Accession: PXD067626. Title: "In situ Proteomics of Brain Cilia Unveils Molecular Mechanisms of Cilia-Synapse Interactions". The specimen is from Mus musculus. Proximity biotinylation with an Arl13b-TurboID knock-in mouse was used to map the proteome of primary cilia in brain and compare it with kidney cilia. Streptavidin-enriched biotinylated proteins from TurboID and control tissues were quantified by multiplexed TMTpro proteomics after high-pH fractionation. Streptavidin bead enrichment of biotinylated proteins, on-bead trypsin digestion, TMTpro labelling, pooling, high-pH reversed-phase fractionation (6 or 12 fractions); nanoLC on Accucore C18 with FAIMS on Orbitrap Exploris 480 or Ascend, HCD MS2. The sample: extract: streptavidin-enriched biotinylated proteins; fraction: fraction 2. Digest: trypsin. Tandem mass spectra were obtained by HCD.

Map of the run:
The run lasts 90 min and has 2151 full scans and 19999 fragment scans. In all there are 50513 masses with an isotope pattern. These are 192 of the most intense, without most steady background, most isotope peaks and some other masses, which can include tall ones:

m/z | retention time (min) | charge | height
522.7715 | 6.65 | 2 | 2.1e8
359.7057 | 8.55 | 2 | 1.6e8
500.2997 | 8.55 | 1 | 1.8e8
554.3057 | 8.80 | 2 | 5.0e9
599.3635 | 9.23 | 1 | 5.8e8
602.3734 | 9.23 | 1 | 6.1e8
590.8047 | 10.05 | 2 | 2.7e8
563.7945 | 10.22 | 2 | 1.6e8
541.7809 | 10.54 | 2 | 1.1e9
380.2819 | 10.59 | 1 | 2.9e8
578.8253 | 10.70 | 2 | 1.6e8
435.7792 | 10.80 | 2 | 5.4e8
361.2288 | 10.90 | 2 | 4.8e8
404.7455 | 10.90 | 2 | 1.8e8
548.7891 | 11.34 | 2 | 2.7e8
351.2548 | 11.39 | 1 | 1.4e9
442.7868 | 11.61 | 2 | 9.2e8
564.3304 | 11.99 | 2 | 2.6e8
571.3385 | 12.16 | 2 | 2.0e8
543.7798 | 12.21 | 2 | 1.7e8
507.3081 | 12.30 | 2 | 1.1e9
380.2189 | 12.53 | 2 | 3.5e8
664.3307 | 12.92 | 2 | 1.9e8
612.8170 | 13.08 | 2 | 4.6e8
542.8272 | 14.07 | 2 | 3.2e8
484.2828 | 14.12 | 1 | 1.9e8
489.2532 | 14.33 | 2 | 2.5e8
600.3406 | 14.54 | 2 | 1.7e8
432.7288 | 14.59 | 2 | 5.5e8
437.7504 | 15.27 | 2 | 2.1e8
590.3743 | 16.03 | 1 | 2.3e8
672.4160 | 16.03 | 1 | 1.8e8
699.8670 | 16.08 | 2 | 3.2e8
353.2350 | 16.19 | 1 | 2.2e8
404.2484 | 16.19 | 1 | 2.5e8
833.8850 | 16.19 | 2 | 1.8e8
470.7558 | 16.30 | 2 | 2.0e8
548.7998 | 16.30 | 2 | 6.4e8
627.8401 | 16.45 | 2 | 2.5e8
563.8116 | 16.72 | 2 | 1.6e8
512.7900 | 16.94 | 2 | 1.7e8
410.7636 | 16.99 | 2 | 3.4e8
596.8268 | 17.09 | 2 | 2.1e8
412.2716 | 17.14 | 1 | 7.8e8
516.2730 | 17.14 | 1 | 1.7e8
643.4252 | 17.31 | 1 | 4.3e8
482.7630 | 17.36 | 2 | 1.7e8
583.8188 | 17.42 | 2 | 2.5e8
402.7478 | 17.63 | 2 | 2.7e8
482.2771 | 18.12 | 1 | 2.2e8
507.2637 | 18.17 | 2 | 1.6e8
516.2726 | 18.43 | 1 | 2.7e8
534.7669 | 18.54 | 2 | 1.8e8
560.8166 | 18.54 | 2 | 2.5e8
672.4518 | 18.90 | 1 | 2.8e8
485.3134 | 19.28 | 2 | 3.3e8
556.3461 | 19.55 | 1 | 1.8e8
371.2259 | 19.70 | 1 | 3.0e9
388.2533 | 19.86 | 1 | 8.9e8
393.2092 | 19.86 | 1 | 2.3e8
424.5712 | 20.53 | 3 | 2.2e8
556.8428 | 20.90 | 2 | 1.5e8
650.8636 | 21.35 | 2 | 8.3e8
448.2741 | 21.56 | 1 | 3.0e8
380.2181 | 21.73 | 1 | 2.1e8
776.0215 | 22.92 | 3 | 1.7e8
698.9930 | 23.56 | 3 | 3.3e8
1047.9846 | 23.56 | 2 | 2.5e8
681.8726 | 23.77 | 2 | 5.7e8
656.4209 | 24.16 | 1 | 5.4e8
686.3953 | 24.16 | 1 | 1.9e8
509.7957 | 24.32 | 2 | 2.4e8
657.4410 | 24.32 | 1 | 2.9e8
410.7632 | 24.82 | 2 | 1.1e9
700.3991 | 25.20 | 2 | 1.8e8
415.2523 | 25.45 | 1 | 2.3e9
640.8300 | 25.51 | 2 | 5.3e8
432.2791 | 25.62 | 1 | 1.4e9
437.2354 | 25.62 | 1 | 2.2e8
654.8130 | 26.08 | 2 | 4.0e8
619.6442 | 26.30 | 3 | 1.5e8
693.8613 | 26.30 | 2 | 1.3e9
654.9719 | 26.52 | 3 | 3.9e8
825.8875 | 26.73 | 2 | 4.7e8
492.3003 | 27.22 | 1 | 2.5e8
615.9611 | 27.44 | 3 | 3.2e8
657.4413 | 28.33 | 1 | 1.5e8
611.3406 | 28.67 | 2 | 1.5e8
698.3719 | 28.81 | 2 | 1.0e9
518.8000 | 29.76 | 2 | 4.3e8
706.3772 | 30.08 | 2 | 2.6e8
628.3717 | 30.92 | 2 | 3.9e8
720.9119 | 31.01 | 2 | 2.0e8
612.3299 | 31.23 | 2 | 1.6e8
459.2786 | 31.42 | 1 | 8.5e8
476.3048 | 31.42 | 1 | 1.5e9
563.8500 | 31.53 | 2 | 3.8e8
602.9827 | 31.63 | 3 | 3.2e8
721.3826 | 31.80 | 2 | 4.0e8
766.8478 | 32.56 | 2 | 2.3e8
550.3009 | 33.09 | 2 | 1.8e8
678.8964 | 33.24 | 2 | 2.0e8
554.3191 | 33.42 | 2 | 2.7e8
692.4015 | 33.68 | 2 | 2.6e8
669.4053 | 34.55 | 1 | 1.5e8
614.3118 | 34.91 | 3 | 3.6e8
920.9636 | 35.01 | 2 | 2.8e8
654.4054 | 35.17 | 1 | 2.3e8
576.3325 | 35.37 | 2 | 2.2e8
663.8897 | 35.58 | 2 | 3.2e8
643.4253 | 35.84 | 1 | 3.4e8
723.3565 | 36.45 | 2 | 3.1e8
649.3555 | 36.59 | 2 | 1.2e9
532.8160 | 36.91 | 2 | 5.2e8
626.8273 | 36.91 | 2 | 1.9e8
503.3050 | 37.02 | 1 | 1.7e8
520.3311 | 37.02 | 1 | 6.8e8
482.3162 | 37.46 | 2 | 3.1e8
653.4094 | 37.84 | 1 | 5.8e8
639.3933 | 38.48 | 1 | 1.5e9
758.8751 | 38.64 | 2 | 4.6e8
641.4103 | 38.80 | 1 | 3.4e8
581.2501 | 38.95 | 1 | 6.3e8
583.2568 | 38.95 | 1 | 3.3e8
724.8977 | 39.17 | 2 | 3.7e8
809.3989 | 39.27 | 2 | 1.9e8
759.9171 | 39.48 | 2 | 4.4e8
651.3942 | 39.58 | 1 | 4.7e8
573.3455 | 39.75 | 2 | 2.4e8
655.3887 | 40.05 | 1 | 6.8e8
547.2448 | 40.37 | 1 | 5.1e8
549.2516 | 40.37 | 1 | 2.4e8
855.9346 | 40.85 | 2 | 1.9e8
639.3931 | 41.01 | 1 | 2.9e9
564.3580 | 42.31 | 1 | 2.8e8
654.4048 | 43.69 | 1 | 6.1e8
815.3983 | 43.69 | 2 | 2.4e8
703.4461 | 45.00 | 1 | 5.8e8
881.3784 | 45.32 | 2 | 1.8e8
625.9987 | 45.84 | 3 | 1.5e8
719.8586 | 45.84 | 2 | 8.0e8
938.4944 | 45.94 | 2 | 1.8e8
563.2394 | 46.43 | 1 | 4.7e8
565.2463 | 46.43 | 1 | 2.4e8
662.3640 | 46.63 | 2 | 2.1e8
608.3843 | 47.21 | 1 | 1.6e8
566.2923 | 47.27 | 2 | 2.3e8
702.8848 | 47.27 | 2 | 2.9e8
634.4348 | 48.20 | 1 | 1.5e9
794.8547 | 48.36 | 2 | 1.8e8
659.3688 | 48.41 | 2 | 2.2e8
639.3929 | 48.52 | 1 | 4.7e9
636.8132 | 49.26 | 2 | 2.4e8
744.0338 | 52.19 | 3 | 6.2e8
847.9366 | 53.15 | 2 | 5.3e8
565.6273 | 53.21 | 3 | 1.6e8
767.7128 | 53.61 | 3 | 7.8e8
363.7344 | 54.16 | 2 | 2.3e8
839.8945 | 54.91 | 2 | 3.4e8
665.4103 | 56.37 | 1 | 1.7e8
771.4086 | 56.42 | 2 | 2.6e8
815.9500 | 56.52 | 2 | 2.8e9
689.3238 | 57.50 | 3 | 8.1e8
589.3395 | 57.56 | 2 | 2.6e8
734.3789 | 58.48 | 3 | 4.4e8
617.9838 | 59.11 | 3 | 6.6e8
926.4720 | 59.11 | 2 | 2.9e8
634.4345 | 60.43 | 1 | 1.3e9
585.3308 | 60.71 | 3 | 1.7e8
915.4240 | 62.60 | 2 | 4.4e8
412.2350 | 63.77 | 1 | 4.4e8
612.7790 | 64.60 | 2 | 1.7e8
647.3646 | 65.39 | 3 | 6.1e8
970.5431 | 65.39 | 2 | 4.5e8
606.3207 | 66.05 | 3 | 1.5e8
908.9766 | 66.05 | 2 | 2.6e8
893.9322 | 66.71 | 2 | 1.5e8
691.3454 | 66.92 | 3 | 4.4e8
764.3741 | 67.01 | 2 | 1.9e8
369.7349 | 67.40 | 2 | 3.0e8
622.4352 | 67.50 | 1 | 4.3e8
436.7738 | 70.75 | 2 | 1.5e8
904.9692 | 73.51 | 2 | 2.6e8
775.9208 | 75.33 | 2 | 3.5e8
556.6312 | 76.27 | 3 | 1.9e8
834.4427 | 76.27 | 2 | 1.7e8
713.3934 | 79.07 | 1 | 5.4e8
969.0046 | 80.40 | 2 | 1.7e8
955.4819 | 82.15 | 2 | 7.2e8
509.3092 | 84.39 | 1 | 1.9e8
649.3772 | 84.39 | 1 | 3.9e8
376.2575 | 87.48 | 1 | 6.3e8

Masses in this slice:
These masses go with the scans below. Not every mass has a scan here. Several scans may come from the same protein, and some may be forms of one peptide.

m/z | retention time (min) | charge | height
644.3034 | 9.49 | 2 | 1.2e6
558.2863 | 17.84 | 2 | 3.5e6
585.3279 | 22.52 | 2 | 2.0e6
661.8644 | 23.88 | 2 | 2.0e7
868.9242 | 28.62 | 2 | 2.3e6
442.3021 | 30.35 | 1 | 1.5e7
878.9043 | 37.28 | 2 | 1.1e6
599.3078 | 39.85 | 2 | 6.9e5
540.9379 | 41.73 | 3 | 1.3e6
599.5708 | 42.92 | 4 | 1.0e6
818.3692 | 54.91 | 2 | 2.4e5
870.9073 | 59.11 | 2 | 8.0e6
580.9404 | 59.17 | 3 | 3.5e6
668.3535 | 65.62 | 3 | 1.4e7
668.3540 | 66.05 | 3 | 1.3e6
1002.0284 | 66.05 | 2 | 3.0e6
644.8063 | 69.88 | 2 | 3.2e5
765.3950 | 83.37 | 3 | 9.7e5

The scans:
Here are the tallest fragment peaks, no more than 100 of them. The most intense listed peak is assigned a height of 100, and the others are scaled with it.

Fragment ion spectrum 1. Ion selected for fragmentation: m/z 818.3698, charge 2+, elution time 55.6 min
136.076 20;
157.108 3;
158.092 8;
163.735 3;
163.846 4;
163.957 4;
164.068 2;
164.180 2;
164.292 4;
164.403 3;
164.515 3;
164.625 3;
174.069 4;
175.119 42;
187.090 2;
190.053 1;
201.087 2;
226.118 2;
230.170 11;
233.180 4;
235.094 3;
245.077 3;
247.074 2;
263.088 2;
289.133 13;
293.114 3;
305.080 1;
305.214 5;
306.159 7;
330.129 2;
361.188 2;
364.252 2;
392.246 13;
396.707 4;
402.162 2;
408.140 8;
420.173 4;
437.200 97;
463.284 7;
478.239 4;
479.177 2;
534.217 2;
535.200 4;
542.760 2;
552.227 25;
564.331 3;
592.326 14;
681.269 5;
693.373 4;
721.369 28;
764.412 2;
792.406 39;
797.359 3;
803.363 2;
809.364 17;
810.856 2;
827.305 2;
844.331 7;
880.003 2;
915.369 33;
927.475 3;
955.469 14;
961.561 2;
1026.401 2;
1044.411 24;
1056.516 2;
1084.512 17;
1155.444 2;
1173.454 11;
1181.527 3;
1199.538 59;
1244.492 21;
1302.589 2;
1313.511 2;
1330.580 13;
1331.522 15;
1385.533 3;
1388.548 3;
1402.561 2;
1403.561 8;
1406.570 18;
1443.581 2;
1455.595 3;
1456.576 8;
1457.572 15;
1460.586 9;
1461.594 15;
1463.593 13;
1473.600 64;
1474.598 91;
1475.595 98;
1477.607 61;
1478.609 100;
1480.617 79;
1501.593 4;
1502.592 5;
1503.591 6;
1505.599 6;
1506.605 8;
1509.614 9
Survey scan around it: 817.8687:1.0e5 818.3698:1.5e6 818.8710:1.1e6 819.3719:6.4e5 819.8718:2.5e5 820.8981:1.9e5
Fragment annotation:
175.119 y1
306.159 y2
437.200 y3
552.227 y4
681.269 y5
844.331 y6
915.369 y7
1044.411 y8
1173.454 y9
1244.492 y10
392.246 b1
463.284 b2
592.326 b3
721.369 b4
792.406 b5
955.469 b6
1084.512 b7
1199.538 b8
1330.580 b9
157.108 y1-H2O
158.092 y1-NH3
289.133 y2-NH3
420.173 y3-NH3
534.217 y4-H2O
535.200 y4-NH3
827.305 y6-NH3
1026.401 y8-H2O
1155.444 y9-H2O
1181.527 b8-H2O
364.252 a1
564.331 a3
693.373 a4
764.412 a5
927.475 a6
1056.516 a7
1302.589 a9
809.364 prec-H2O++
201.087 int AE
235.094 int MM-CO
245.077 int ED
247.074 int DM
263.088 int MM
293.114 int YE
330.129 int AEE
408.140 int YED
479.177 int AYED
136.076 imm(Y)
305.214 whole tag
ID: (+304.21)-SAEEAYEDMMR (confidence 99%)
Source protein: Protein bassoon (Bsn, O88737)

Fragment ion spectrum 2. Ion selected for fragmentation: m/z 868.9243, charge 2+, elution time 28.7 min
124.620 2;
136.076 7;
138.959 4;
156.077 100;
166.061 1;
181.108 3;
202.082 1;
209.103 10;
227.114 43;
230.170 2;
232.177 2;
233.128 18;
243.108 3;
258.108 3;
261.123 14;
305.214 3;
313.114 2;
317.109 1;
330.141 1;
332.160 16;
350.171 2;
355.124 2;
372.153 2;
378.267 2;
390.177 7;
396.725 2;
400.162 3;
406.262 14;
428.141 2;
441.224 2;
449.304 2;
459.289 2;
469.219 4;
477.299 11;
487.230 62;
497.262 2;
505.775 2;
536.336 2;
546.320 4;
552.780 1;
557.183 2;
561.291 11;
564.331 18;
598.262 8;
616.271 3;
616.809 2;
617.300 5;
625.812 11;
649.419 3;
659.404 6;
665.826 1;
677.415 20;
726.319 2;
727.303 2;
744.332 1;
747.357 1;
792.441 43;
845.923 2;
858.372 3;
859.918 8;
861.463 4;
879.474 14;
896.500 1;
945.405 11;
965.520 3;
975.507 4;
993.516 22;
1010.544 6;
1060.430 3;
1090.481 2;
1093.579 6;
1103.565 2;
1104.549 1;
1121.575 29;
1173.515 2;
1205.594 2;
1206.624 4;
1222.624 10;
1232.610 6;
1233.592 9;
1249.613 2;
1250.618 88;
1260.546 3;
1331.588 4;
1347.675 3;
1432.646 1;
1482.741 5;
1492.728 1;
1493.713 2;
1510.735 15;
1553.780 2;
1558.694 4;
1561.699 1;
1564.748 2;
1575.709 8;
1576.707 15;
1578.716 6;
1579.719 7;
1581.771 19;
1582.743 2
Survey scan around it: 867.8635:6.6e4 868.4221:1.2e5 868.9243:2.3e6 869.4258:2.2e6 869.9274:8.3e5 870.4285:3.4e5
Fragment annotation:
156.077 y1
227.114 y2
390.177 y3
487.230 y4
616.271 y5
744.332 y6
858.372 y7
945.405 y8
1060.430 y9
1173.515 y10
1260.546 y11
1331.588 y12
406.262 b1
477.299 b2
564.331 b3
677.415 b4
792.441 b5
879.474 b6
993.516 b7
1121.575 b8
1250.618 b9
1347.675 b10
1510.735 b11
1581.771 b12
209.103 y2-H2O
469.219 y4-H2O
598.262 y5-H2O
726.319 y6-H2O
727.303 y6-NH3
459.289 b2-H2O
546.320 b3-H2O
659.404 b4-H2O
861.463 b6-H2O
975.507 b7-H2O
1103.565 b8-H2O
1104.549 b8-NH3
1232.610 b9-H2O
1233.592 b9-NH3
1492.728 b11-H2O
1493.713 b11-NH3
1564.748 b12-NH3
378.267 a1
449.304 a2
536.336 a3
649.419 a4
965.520 a7
1093.579 a8
1222.624 a9
1482.741 a11
1553.780 a12
859.918 prec-H2O++
202.082 int SN
233.128 int PY-CO
243.108 int NQ
258.108 int QE
261.123 int PY
317.109 int DSN
330.141 int SNQ
332.160 int PYA
372.153 int NQE
136.076 imm(Y)
305.214 whole tag
ID: (+304.21)-TASIDSNQEPYAH (confidence 99%)
Source protein: NAD-dependent malic enzyme, mitochondrial (Me2, Q99KE1)

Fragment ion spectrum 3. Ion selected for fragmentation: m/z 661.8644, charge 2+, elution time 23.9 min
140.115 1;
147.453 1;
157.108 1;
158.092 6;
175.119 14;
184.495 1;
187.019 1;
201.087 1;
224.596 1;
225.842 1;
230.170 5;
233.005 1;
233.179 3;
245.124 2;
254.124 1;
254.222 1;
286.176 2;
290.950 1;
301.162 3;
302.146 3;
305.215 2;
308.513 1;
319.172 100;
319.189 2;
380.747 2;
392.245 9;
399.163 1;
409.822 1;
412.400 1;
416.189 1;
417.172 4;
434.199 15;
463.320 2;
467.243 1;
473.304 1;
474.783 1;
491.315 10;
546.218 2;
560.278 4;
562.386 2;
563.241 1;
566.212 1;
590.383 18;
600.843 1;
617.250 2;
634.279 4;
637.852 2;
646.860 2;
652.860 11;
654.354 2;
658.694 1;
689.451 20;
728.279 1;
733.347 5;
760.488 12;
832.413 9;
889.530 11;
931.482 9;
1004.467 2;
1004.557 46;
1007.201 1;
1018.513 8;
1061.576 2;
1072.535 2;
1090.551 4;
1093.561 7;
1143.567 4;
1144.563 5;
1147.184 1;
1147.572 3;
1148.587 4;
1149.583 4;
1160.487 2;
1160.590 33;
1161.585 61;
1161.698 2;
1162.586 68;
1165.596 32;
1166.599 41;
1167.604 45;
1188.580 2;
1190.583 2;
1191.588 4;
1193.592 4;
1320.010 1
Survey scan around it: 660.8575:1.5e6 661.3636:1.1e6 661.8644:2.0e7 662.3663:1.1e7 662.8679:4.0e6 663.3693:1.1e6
Fragment annotation:
175.119 y1
319.172 y3
434.199 y4
563.241 y5
634.279 y6
733.347 y7
832.413 y8
931.482 y9
392.245 b1
491.315 b2
590.383 b3
689.451 b4
760.488 b5
889.530 b6
1004.557 b7
1061.576 b8
157.108 y1-H2O
158.092 y1-NH3
245.124 y2-NH3
301.162 y3-H2O
302.146 y3-NH3
416.189 y4-H2O
417.172 y4-NH3
546.218 y5-NH3
617.250 y6-NH3
473.304 b2-H2O
463.320 a2
562.386 a3
652.860 prec-H2O++
201.087 int AE
305.215 whole tag
ID: (+304.21)-SVVVAEDGSR (confidence 99%)
Source protein: Gamma-aminobutyric acid receptor subunit alpha-1 (Gabra1, P62812) (or a close relative)

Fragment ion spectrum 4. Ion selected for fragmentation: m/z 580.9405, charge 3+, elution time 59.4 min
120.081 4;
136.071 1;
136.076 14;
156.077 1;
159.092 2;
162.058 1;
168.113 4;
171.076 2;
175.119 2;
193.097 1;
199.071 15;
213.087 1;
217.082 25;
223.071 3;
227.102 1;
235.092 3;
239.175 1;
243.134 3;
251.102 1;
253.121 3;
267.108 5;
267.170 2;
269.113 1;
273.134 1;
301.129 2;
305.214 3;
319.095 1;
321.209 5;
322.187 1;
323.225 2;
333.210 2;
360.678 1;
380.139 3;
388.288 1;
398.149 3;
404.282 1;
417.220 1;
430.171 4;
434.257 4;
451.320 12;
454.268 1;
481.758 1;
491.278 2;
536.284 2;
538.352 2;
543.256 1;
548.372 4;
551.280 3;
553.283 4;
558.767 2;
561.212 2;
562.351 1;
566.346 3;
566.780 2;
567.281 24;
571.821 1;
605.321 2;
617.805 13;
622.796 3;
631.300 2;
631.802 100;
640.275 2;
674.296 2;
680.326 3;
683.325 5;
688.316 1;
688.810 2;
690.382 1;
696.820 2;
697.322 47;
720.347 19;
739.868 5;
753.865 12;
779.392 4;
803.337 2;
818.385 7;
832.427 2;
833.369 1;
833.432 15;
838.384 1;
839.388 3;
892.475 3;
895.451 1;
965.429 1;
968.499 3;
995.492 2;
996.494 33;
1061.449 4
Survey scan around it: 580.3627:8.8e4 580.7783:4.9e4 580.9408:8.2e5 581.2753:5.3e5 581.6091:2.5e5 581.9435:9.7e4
Fragment annotation:
235.092 y2
434.257 b1
491.278 b2
605.321 b3
720.347 b4
833.432 b5
996.494 b6
567.281 b7++
631.802 b8++
697.322 b9++
753.865 b10++
818.385 b11++
217.082 y2-H2O
558.767 b7-NH3++
622.796 b8-H2O++
688.316 b9-H2O++
688.810 b9-NH3++
968.499 a6
243.134 int IE
267.108 int HE
273.134 int YH-CO
301.129 int YH
380.139 int HEM-H2O
398.149 int HEM
430.171 int YHE
543.256 int LYHE
561.212 int YHEM
136.076 imm(Y)
305.214 whole tag
ID: (+304.21)-EGNDLYHEMIES (confidence 99%)
Source protein: ATP synthase F(1) complex catalytic subunit beta, mitochondrial (Atp5f1b, P56480)

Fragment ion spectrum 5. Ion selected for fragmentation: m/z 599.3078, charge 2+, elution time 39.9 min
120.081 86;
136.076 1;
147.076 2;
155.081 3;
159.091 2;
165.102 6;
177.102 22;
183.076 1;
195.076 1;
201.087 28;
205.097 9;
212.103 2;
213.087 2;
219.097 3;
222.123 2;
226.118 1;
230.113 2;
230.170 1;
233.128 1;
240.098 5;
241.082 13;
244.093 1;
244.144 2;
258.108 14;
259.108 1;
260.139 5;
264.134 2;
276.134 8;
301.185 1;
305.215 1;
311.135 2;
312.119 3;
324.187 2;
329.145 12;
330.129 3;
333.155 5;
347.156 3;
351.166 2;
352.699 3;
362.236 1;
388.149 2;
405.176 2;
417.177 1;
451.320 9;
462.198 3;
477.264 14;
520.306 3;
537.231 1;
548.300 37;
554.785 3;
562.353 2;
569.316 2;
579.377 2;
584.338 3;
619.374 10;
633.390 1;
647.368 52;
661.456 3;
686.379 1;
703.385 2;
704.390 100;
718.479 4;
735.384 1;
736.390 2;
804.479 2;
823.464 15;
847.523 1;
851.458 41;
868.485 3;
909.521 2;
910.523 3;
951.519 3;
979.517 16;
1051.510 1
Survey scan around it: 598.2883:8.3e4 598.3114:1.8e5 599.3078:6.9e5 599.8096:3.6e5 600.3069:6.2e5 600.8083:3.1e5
Fragment annotation:
219.097 y2
347.156 y3
362.236 b1
477.264 b2
548.300 b3
647.368 b4
704.390 b5
851.458 b6
979.517 b7
201.087 y2-H2O
329.145 y3-H2O
330.129 y3-NH3
686.379 b5-H2O
520.306 a3
619.374 a4
823.464 a6
951.519 a7
177.102 int GF-CO
205.097 int GF
230.113 int QE-CO
240.098 int QE-H2O
258.108 int QE
276.134 int FQ
333.155 int GFQ
405.176 int FQE
462.198 int GFQE
120.081 imm(F)
305.215 whole tag
ID: (+304.21)-GDAVGFQEA (confidence 99%)
Source protein: Protein bassoon (Bsn, O88737)

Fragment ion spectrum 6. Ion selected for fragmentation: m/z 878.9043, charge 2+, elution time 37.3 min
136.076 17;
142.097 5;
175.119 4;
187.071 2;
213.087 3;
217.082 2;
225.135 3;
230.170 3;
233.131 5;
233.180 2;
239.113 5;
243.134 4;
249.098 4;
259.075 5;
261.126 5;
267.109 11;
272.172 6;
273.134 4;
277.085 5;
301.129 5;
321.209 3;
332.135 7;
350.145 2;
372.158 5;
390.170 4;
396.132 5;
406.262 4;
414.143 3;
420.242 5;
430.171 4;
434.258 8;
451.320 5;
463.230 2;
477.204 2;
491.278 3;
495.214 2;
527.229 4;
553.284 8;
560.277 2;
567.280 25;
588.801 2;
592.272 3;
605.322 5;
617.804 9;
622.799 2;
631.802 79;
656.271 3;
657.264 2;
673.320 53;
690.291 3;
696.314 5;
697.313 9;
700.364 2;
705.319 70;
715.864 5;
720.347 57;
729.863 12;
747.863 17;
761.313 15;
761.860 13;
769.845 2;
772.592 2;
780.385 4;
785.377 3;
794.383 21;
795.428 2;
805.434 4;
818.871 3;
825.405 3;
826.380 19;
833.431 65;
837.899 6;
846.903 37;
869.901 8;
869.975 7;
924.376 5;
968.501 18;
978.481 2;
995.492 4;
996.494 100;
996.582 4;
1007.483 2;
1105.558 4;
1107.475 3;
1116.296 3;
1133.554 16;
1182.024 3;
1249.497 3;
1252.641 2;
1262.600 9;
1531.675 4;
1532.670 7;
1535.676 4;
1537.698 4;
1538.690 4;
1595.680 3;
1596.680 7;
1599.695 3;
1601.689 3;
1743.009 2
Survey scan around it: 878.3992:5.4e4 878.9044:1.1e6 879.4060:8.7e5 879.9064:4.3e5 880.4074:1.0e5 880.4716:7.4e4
Compared with scan 4, this peptide measures about 15.99 Da heavier. Recurring here: scan 4's b1, b2, b3, b4, b5, b6, b7++ and b8++. Moved by the same mass, divided by the ion's charge: scan 4's b9++ to 705.319, b10++ to 761.860, b11++ to 826.380.
Fragment annotation:
495.214 y4
761.313 y6
924.376 y7
434.258 b1
491.278 b2
605.322 b3
720.347 b4
833.431 b5
996.494 b6
1133.554 b7
567.280 b7++
1262.600 b8
631.802 b8++
705.319 b9++
761.860 b10++
826.380 b11++
217.082 y2-H2O
477.204 y4-H2O
697.313 y6-CH4SO
372.158 y6-H2O++
1249.497 y10-NH3
978.481 b6-H2O
622.799 b8-H2O++
696.314 b9-H2O++
406.262 a1
805.434 a5
968.501 a6
1105.558 a7
846.903 prec-CH4SO++
869.901 prec-H2O++
233.131 int M(+15.99)I-CO
239.113 int HE-CO
243.134 int IE
249.098 int HE-H2O
259.075 int EM(+15.99)-H2O
261.126 int M(+15.99)I
267.109 int HE
273.134 int YH-CO
277.085 int EM(+15.99)
301.129 int YH
390.170 int EM(+15.99)I
396.132 int HEM(+15.99)-H2O
414.143 int HEM(+15.99)
430.171 int YHE
527.229 int HEM(+15.99)I
136.076 imm(Y)
ID: (+304.21)-EGNDLYHEM(+15.99)IES (confidence 99%)
Source protein: ATP synthase F(1) complex catalytic subunit beta, mitochondrial (Atp5f1b, P56480)

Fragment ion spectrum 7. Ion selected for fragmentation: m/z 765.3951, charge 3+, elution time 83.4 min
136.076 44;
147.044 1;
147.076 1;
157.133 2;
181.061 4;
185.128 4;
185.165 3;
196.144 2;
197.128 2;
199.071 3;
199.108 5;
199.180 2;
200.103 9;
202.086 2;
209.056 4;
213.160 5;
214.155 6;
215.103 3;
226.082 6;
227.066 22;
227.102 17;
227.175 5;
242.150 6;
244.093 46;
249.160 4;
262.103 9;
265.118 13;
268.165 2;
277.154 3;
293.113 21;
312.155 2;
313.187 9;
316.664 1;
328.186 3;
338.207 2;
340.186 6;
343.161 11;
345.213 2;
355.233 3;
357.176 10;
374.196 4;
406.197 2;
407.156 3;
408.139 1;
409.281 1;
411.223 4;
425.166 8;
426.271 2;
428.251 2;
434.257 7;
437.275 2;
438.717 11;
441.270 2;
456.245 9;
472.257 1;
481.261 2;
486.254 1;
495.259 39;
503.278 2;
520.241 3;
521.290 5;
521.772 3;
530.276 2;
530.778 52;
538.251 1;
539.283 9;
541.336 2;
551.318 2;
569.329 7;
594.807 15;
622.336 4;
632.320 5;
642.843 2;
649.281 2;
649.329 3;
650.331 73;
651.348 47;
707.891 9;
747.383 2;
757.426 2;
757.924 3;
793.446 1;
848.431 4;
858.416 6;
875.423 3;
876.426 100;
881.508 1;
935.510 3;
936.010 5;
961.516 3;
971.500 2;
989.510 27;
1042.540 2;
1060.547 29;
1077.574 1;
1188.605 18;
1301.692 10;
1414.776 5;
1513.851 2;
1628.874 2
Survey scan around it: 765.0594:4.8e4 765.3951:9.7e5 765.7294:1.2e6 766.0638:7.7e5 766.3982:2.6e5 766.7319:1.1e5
Fragment annotation:
262.103 y2
425.166 y3
538.251 y4
434.257 b1
521.290 b2
650.331 b3
747.383 b4
876.426 b5
989.510 b6
1060.547 b7
1188.605 b8
1301.692 b9
1414.776 b10
1513.851 b11
1628.874 b12
244.093 y2-H2O
407.156 y3-H2O
408.139 y3-NH3
520.241 y4-H2O
649.281 y5-NH3
503.278 b2-H2O
632.320 b3-H2O
858.416 b5-H2O
971.500 b6-H2O
1042.540 b7-H2O
622.336 a3
848.431 a5
961.516 a6
157.133 int LA-CO
185.128 int LA
185.165 int LV-CO
199.108 int EP-CO
199.180 int LL-CO
200.103 int AQ
213.160 int LV
214.155 int QL-CO
215.103 int VD
227.102 int EP
227.175 int LL
242.150 int QL
249.160 int IY-CO
265.118 int YE-CO
277.154 int IY
293.113 int YE
313.187 int LAQ
328.186 int LVD
340.186 int PEL
343.161 int VDQ
355.233 int QLL
357.176 int DQI
406.197 int IYE
411.223 int PELA
426.271 int LAQL
441.270 int LLVD
456.245 int LVDQ
539.283 int PELAQ
136.076 imm(Y)
ID: (+304.21)-ESEPELAQLLVDQIYEN (confidence 99%)
Source protein: Heat shock protein 75 kDa, mitochondrial (Trap1, Q9CQN1)

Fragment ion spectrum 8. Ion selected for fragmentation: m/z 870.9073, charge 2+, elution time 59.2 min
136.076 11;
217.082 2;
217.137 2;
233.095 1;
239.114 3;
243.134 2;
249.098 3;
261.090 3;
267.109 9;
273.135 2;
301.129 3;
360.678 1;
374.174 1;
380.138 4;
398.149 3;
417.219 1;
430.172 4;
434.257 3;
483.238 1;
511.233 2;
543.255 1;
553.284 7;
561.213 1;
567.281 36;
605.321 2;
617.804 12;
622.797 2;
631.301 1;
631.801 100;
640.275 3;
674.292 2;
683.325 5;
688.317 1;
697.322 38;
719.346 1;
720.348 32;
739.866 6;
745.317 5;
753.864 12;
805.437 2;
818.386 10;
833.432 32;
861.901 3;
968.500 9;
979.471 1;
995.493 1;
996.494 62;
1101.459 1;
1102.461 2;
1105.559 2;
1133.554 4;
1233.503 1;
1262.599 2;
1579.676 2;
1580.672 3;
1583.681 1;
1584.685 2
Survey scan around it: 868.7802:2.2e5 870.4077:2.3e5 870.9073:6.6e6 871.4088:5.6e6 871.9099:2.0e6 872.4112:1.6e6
The same neutral mass as scan 4, in a different charge state and at about the same time. Shared peaks include that scan's b4, b5, b6, b7++, b8++, b9++, b10++ and b11++.
Fragment annotation:
745.317 y6
511.233 y8++
434.257 b1
605.321 b3
720.348 b4
833.432 b5
996.494 b6
1133.554 b7
567.281 b7++
1262.599 b8
631.801 b8++
697.322 b9++
753.864 b10++
818.386 b11++
217.082 y2-H2O
1233.503 y10-NH3
979.471 b6-NH3
622.797 b8-H2O++
688.317 b9-H2O++
805.437 a5
968.500 a6
1105.559 a7
861.901 prec-H2O++
233.095 int EM-CO
239.114 int HE-CO
243.134 int IE
249.098 int HE-H2O
261.090 int EM
267.109 int HE
273.135 int YH-CO
301.129 int YH
374.174 int EMI
380.138 int HEM-H2O
398.149 int HEM
430.172 int YHE
543.255 int LYHE
561.213 int YHEM
136.076 imm(Y)
ID: (+304.21)-EGNDLYHEMIES (confidence 99%)
Source protein: ATP synthase F(1) complex catalytic subunit beta, mitochondrial (Atp5f1b, P56480)

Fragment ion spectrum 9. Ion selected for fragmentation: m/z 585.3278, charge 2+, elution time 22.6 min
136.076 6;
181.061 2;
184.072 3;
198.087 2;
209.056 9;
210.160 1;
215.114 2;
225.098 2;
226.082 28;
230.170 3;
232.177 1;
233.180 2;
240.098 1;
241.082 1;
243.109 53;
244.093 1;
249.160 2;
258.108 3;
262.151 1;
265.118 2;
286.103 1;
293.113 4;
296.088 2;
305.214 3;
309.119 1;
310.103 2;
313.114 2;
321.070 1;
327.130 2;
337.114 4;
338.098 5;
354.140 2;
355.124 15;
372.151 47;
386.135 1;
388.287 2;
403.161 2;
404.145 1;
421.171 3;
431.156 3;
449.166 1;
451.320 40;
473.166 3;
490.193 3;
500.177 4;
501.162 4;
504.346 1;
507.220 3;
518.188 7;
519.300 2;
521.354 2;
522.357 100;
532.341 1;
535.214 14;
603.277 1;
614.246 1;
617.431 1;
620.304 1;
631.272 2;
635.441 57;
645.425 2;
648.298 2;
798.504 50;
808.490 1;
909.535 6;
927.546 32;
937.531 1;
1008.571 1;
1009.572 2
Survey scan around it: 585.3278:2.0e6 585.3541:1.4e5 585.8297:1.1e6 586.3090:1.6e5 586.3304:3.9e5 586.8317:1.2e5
Fragment annotation:
451.320 y1
522.357 y2
635.441 y3
798.504 y4
927.546 y5
243.109 b2
372.151 b3
535.214 b4
648.298 b5
504.346 y2-H2O
617.431 y3-H2O
909.535 y5-H2O
519.300 y6-H2O++
225.098 b2-H2O
226.082 b2-NH3
354.140 b3-H2O
355.124 b3-NH3
518.188 b4-NH3
631.272 b5-NH3
215.114 a2
507.220 a4
620.304 a5
240.098 int QE-H2O
258.108 int QE
265.118 int EY-CO
293.113 int EY
403.161 int QEY-H2O
421.171 int QEY
136.076 imm(Y)
305.214 whole tag
ID: NQEYIAK(+304.21) (confidence 99%)
Source protein: Inositol 1,4,5-trisphosphate-gated calcium channel ITPR1 (Itpr1, P11881) (or a close relative)

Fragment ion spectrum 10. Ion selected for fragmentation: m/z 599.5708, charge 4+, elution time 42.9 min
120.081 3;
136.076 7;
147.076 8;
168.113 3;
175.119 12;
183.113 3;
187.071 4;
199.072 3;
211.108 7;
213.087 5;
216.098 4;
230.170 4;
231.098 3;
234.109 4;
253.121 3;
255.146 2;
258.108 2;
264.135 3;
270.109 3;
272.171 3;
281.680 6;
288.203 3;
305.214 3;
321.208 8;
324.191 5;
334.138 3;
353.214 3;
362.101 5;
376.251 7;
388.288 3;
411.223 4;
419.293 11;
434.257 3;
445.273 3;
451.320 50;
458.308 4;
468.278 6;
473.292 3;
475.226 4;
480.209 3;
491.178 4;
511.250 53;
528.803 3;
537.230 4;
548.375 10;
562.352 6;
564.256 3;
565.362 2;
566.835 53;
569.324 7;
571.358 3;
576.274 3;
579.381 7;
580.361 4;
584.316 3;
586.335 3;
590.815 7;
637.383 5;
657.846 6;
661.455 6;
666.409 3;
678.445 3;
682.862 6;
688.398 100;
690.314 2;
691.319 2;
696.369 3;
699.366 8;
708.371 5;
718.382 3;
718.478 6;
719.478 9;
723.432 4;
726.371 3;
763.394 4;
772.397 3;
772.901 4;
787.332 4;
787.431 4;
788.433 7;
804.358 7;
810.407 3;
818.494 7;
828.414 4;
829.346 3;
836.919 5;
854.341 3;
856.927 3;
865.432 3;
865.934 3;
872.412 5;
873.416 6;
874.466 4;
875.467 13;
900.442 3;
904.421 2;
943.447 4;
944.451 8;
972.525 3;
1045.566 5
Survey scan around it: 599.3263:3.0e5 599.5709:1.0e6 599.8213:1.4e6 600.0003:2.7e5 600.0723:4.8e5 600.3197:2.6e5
Fragment annotation:
451.320 y1
579.381 y2
666.409 y3
723.432 y4
434.257 b1
818.494 b5
528.803 b7++
657.846 b9++
708.371 b10++
772.397 b11++
836.919 b12++
865.432 b13++
562.352 y2-NH3
281.680 y2-NH3++
353.214 y4-H2O++
584.316 b8-H2O++
699.366 b10-H2O++
763.394 b11-H2O++
828.414 b12-NH3++
900.442 b14-NH3++
305.214 whole tag
772.901 b11++ isotope
865.934 b13++ isotope
ID: (+304.21)-ELGTLHTEETQEGSQK(+304.21) (confidence 99%)
Source protein: UDP-glucose:glycoprotein glucosyltransferase 1 (Uggt1, Q6P5E4)

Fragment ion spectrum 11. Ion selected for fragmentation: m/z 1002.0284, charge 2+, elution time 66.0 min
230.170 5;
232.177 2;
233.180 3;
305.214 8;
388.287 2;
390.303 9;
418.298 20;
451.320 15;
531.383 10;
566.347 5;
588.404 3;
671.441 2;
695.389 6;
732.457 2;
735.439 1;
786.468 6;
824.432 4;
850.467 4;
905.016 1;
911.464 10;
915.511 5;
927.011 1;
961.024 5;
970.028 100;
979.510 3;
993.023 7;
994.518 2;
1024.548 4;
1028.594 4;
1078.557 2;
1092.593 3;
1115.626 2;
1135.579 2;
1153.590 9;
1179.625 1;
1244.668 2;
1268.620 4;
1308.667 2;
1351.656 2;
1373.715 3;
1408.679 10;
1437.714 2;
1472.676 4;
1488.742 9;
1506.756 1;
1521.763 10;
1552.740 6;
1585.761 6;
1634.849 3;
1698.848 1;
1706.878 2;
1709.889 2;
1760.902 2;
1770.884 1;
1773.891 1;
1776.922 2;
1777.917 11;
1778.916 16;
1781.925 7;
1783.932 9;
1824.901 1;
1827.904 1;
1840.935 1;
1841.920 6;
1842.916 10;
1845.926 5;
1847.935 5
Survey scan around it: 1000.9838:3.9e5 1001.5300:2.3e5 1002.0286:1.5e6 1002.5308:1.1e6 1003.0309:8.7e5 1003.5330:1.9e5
Fragment annotation:
451.320 y1
566.347 y2
695.389 y3
824.432 y4
911.464 y5
1024.548 y6
1153.590 y7
1268.620 y8
1472.676 y10
1585.761 y11
418.298 b1
531.383 b2
588.404 b3
735.439 b4
850.467 b5
979.510 b6
1092.593 b7
1179.625 b8
1308.667 b9
1437.714 b10
1552.740 b11
1135.579 y7-H2O
1351.656 y9-CH4SO
1408.679 y10-CH4SO
1521.763 y11-CH4SO
671.441 b4-CH4SO
786.468 b5-CH4SO
915.511 b6-CH4SO
1028.594 b7-CH4SO
1115.626 b8-CH4SO
1244.668 b9-CH4SO
1373.715 b10-CH4SO
1488.742 b11-CH4SO
390.303 a1
970.028 prec-CH4SO++
993.023 prec-H2O++
305.214 whole tag
ID: (+304.21)-ILGM(+15.99)DELSEEDK(+304.21) (confidence 99%)
Source protein: ATP synthase F(1) complex catalytic subunit beta, mitochondrial (Atp5f1b, P56480)

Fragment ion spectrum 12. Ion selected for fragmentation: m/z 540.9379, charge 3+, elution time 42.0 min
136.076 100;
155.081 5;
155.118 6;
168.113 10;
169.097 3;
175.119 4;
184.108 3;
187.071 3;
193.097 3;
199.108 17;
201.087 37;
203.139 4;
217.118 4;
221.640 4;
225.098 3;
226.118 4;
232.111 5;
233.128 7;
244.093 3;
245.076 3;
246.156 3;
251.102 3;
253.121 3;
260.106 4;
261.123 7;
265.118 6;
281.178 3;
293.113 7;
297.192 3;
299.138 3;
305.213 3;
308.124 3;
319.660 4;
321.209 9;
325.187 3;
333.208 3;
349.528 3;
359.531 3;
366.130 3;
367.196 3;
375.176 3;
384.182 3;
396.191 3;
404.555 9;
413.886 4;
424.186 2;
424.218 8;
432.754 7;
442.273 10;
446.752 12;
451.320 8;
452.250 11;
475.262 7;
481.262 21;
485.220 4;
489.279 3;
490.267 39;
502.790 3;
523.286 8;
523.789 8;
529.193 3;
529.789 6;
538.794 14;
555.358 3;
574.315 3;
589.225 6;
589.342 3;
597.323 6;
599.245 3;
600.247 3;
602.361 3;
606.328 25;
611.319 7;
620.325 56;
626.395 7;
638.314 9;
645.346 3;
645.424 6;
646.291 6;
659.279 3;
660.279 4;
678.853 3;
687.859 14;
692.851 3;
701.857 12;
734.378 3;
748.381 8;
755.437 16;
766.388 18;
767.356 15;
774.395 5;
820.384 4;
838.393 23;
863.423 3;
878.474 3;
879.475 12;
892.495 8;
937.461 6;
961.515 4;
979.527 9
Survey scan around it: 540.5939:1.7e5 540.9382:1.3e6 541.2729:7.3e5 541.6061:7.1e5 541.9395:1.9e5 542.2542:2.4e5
Fragment annotation:
442.273 b1
221.640 b1++
555.358 b2
626.395 b3
755.437 b4
892.495 b5
446.752 b5++
979.527 b6
490.267 b6++
538.794 b7++
620.325 b8++
701.857 b9++
201.087 y2-H2O
961.515 b6-H2O
481.262 b6-H2O++
529.789 b7-H2O++
611.319 b8-H2O++
692.851 b9-H2O++
225.098 int HS
233.128 int PY-CO
261.123 int PY
265.118 int YE-CO
293.113 int YE
424.186 int PYY
136.076 imm(Y)
305.213 whole tag
ID: (+304.21)-HLAEHSPYYEA (confidence 99%)
Source protein: Heat shock protein 75 kDa, mitochondrial (Trap1, Q9CQN1)

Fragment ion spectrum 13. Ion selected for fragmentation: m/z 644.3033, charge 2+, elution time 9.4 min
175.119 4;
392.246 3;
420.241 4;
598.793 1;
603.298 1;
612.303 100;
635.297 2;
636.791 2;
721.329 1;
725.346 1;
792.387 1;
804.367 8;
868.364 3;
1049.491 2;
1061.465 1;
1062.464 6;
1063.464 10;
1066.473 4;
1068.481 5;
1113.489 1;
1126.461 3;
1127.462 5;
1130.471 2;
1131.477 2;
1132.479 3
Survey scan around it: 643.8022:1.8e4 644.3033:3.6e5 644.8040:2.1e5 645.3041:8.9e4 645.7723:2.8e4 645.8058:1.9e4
Fragment annotation:
175.119 y1
721.329 y6
868.364 y7
420.241 b1
725.346 b4
1113.489 b7
804.367 y7-CH4SO
792.387 b5-CH4SO
1049.491 b7-CH4SO
392.246 a1
612.303 prec-CH4SO++
635.297 prec-H2O++
ID: (+304.21)-DM(+15.99)GTMQER (confidence 80%)
Source protein: ATP synthase F(1) complex catalytic subunit beta, mitochondrial (Atp5f1b, P56480), if the peptide is right

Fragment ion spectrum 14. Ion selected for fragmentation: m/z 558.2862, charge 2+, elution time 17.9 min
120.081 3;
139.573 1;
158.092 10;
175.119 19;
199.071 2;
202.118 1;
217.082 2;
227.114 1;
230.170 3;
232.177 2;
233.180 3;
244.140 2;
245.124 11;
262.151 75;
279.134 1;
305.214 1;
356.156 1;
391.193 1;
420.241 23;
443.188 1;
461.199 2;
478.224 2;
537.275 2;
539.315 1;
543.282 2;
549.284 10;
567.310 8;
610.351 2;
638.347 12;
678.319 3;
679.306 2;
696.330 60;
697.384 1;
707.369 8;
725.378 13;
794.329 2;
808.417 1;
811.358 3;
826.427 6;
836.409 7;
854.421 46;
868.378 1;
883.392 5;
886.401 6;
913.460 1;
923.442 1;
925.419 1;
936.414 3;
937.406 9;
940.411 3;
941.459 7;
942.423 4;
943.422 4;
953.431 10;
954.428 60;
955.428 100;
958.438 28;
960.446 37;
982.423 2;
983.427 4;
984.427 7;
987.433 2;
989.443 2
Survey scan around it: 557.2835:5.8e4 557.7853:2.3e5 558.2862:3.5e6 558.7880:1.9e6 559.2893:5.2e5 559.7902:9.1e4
Fragment annotation:
175.119 y1
262.151 y2
391.193 y3
478.224 y4
696.330 y6
420.241 b1
567.310 b2
638.347 b3
725.378 b4
854.421 b5
941.459 b6
158.092 y1-NH3
244.140 y2-H2O
245.124 y2-NH3
461.199 y4-NH3
678.319 y6-H2O
679.306 y6-NH3
707.369 b4-H2O
836.409 b5-H2O
923.442 b6-H2O
539.315 a2
610.351 a3
697.384 a4
826.427 a5
913.460 a6
549.284 prec-H2O++
199.071 int SE-H2O
217.082 int SE
120.081 imm(F)
305.214 whole tag
ID: (+304.21)-DFASESR (confidence 99%)
Source protein: Heat shock protein 75 kDa, mitochondrial (Trap1, Q9CQN1)

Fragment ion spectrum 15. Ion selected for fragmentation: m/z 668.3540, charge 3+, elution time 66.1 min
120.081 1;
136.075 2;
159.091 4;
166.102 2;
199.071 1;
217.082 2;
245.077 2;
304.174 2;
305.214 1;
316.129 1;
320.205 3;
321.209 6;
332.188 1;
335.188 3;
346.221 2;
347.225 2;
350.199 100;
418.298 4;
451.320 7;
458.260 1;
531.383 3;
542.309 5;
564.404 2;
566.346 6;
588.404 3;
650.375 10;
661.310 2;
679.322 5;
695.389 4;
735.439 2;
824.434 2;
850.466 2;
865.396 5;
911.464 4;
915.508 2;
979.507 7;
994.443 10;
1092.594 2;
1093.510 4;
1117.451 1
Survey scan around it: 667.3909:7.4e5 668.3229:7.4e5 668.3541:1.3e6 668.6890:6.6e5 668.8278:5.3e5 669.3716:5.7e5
The same neutral mass as scan 11, at another charge and at about the same time. Shared peaks include that scan's b5, b6, b7, y1, y2, y3, y4 and y5.
Fragment annotation:
451.320 y1
566.346 y2
695.389 y3
824.434 y4
911.464 y5
418.298 b1
531.383 b2
588.404 b3
735.439 b4
850.466 b5
979.507 b6
1092.594 b7
915.508 b6-CH4SO
305.214 whole tag
ID: (+304.21)-ILGM(+15.99)DELSEEDK(+304.21) (confidence 99%)
Source protein: ATP synthase F(1) complex catalytic subunit beta, mitochondrial (Atp5f1b, P56480)

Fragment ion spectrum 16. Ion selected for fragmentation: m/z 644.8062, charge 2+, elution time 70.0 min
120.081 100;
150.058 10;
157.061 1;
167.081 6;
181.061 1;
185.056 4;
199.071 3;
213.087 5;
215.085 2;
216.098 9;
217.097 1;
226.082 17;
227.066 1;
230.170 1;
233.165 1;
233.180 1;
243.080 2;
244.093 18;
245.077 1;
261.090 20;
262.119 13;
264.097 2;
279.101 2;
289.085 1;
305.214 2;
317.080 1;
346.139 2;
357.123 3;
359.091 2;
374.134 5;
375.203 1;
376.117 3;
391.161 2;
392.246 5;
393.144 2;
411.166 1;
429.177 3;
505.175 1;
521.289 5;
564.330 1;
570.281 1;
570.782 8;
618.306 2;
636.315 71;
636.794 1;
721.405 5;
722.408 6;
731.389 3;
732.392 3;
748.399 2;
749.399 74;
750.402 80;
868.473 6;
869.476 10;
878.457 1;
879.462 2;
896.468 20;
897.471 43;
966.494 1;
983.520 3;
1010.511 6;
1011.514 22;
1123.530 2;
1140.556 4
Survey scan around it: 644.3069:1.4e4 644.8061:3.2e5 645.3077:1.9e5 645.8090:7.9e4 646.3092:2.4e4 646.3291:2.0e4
Fragment annotation:
150.058 y1
279.101 y2
393.144 y3
392.246 b1
521.289 b2
636.315 b3
749.399 b4
896.468 b5
1010.511 b6
261.090 y2-H2O
376.117 y3-NH3
618.306 b3-H2O
731.389 b4-H2O
878.457 b5-H2O
721.405 a4
868.473 a5
216.098 int NE-CO
226.082 int NE-H2O
227.066 int ED-H2O
244.093 int NE
245.077 int ED
262.119 int FN
375.203 int LFN
391.161 int FNE
120.081 imm(F)
305.214 whole tag
ID: (+304.21)-SEDLFNEM (confidence 99%)
Source protein: Inositol 1,4,5-trisphosphate-gated calcium channel ITPR1 (Itpr1, P11881)

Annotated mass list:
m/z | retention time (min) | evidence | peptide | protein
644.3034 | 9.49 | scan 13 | (+304.21)-DM(+15.99)GTMQER (uncertain) | Atp5f1b, if the peptide is right
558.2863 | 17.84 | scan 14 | (+304.21)-DFASESR | Trap1
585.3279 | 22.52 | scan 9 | NQEYIAK(+304.21) | Itpr1 (or a close relative)
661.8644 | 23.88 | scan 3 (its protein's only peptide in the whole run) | (+304.21)-SVVVAEDGSR | Gabra1 (or a close relative) (rests on one peptide)
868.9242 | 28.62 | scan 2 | (+304.21)-TASIDSNQEPYAH | Me2
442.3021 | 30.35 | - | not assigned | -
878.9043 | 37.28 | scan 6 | (+304.21)-EGNDLYHEM(+15.99)IES | Atp5f1b
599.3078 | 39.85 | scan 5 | (+304.21)-GDAVGFQEA | Bsn
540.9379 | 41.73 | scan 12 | (+304.21)-HLAEHSPYYEA | Trap1
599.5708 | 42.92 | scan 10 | (+304.21)-ELGTLHTEETQEGSQK(+304.21) | Uggt1
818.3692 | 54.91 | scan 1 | (+304.21)-SAEEAYEDMMR | Bsn
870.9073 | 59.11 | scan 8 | (+304.21)-EGNDLYHEMIES | Atp5f1b
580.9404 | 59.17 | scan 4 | (+304.21)-EGNDLYHEMIES | Atp5f1b
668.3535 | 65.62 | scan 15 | (+304.21)-ILGM(+15.99)DELSEEDK(+304.21) | Atp5f1b
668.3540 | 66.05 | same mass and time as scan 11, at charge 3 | (+304.21)-ILGM(+15.99)DELSEEDK(+304.21) | Atp5f1b
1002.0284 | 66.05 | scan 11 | (+304.21)-ILGM(+15.99)DELSEEDK(+304.21) | Atp5f1b
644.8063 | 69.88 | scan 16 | (+304.21)-SEDLFNEM | Itpr1
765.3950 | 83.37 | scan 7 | (+304.21)-ESEPELAQLLVDQIYEN | Trap1

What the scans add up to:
- Scans 1 and 5: 2 peptides of Protein bassoon (Bsn, O88737). These scans cover residues 1193-1203 and 2082-2090 of its 3942 residues.
- Scans 4, 6, 8, 11 and 15: 2 peptides of ATP synthase F(1) complex catalytic subunit beta, mitochondrial (Atp5f1b, P56480). These scans cover residues 242-253 and 440-451 of its 529 residues. Scan 13 may belong here too.
- Scans 7, 12 and 14: 3 peptides of Heat shock protein 75 kDa, mitochondrial (Trap1, Q9CQN1). These scans cover residues 265-271, 508-518 and 661-677 of its 706 residues.
- Scans 9 and 16: 2 peptides of Inositol 1,4,5-trisphosphate-gated calcium channel ITPR1 (Itpr1, P11881). These scans cover residues 570-576 and 2246-2253 of its 2749 residues. 1 of the peptides could also come from a close relative.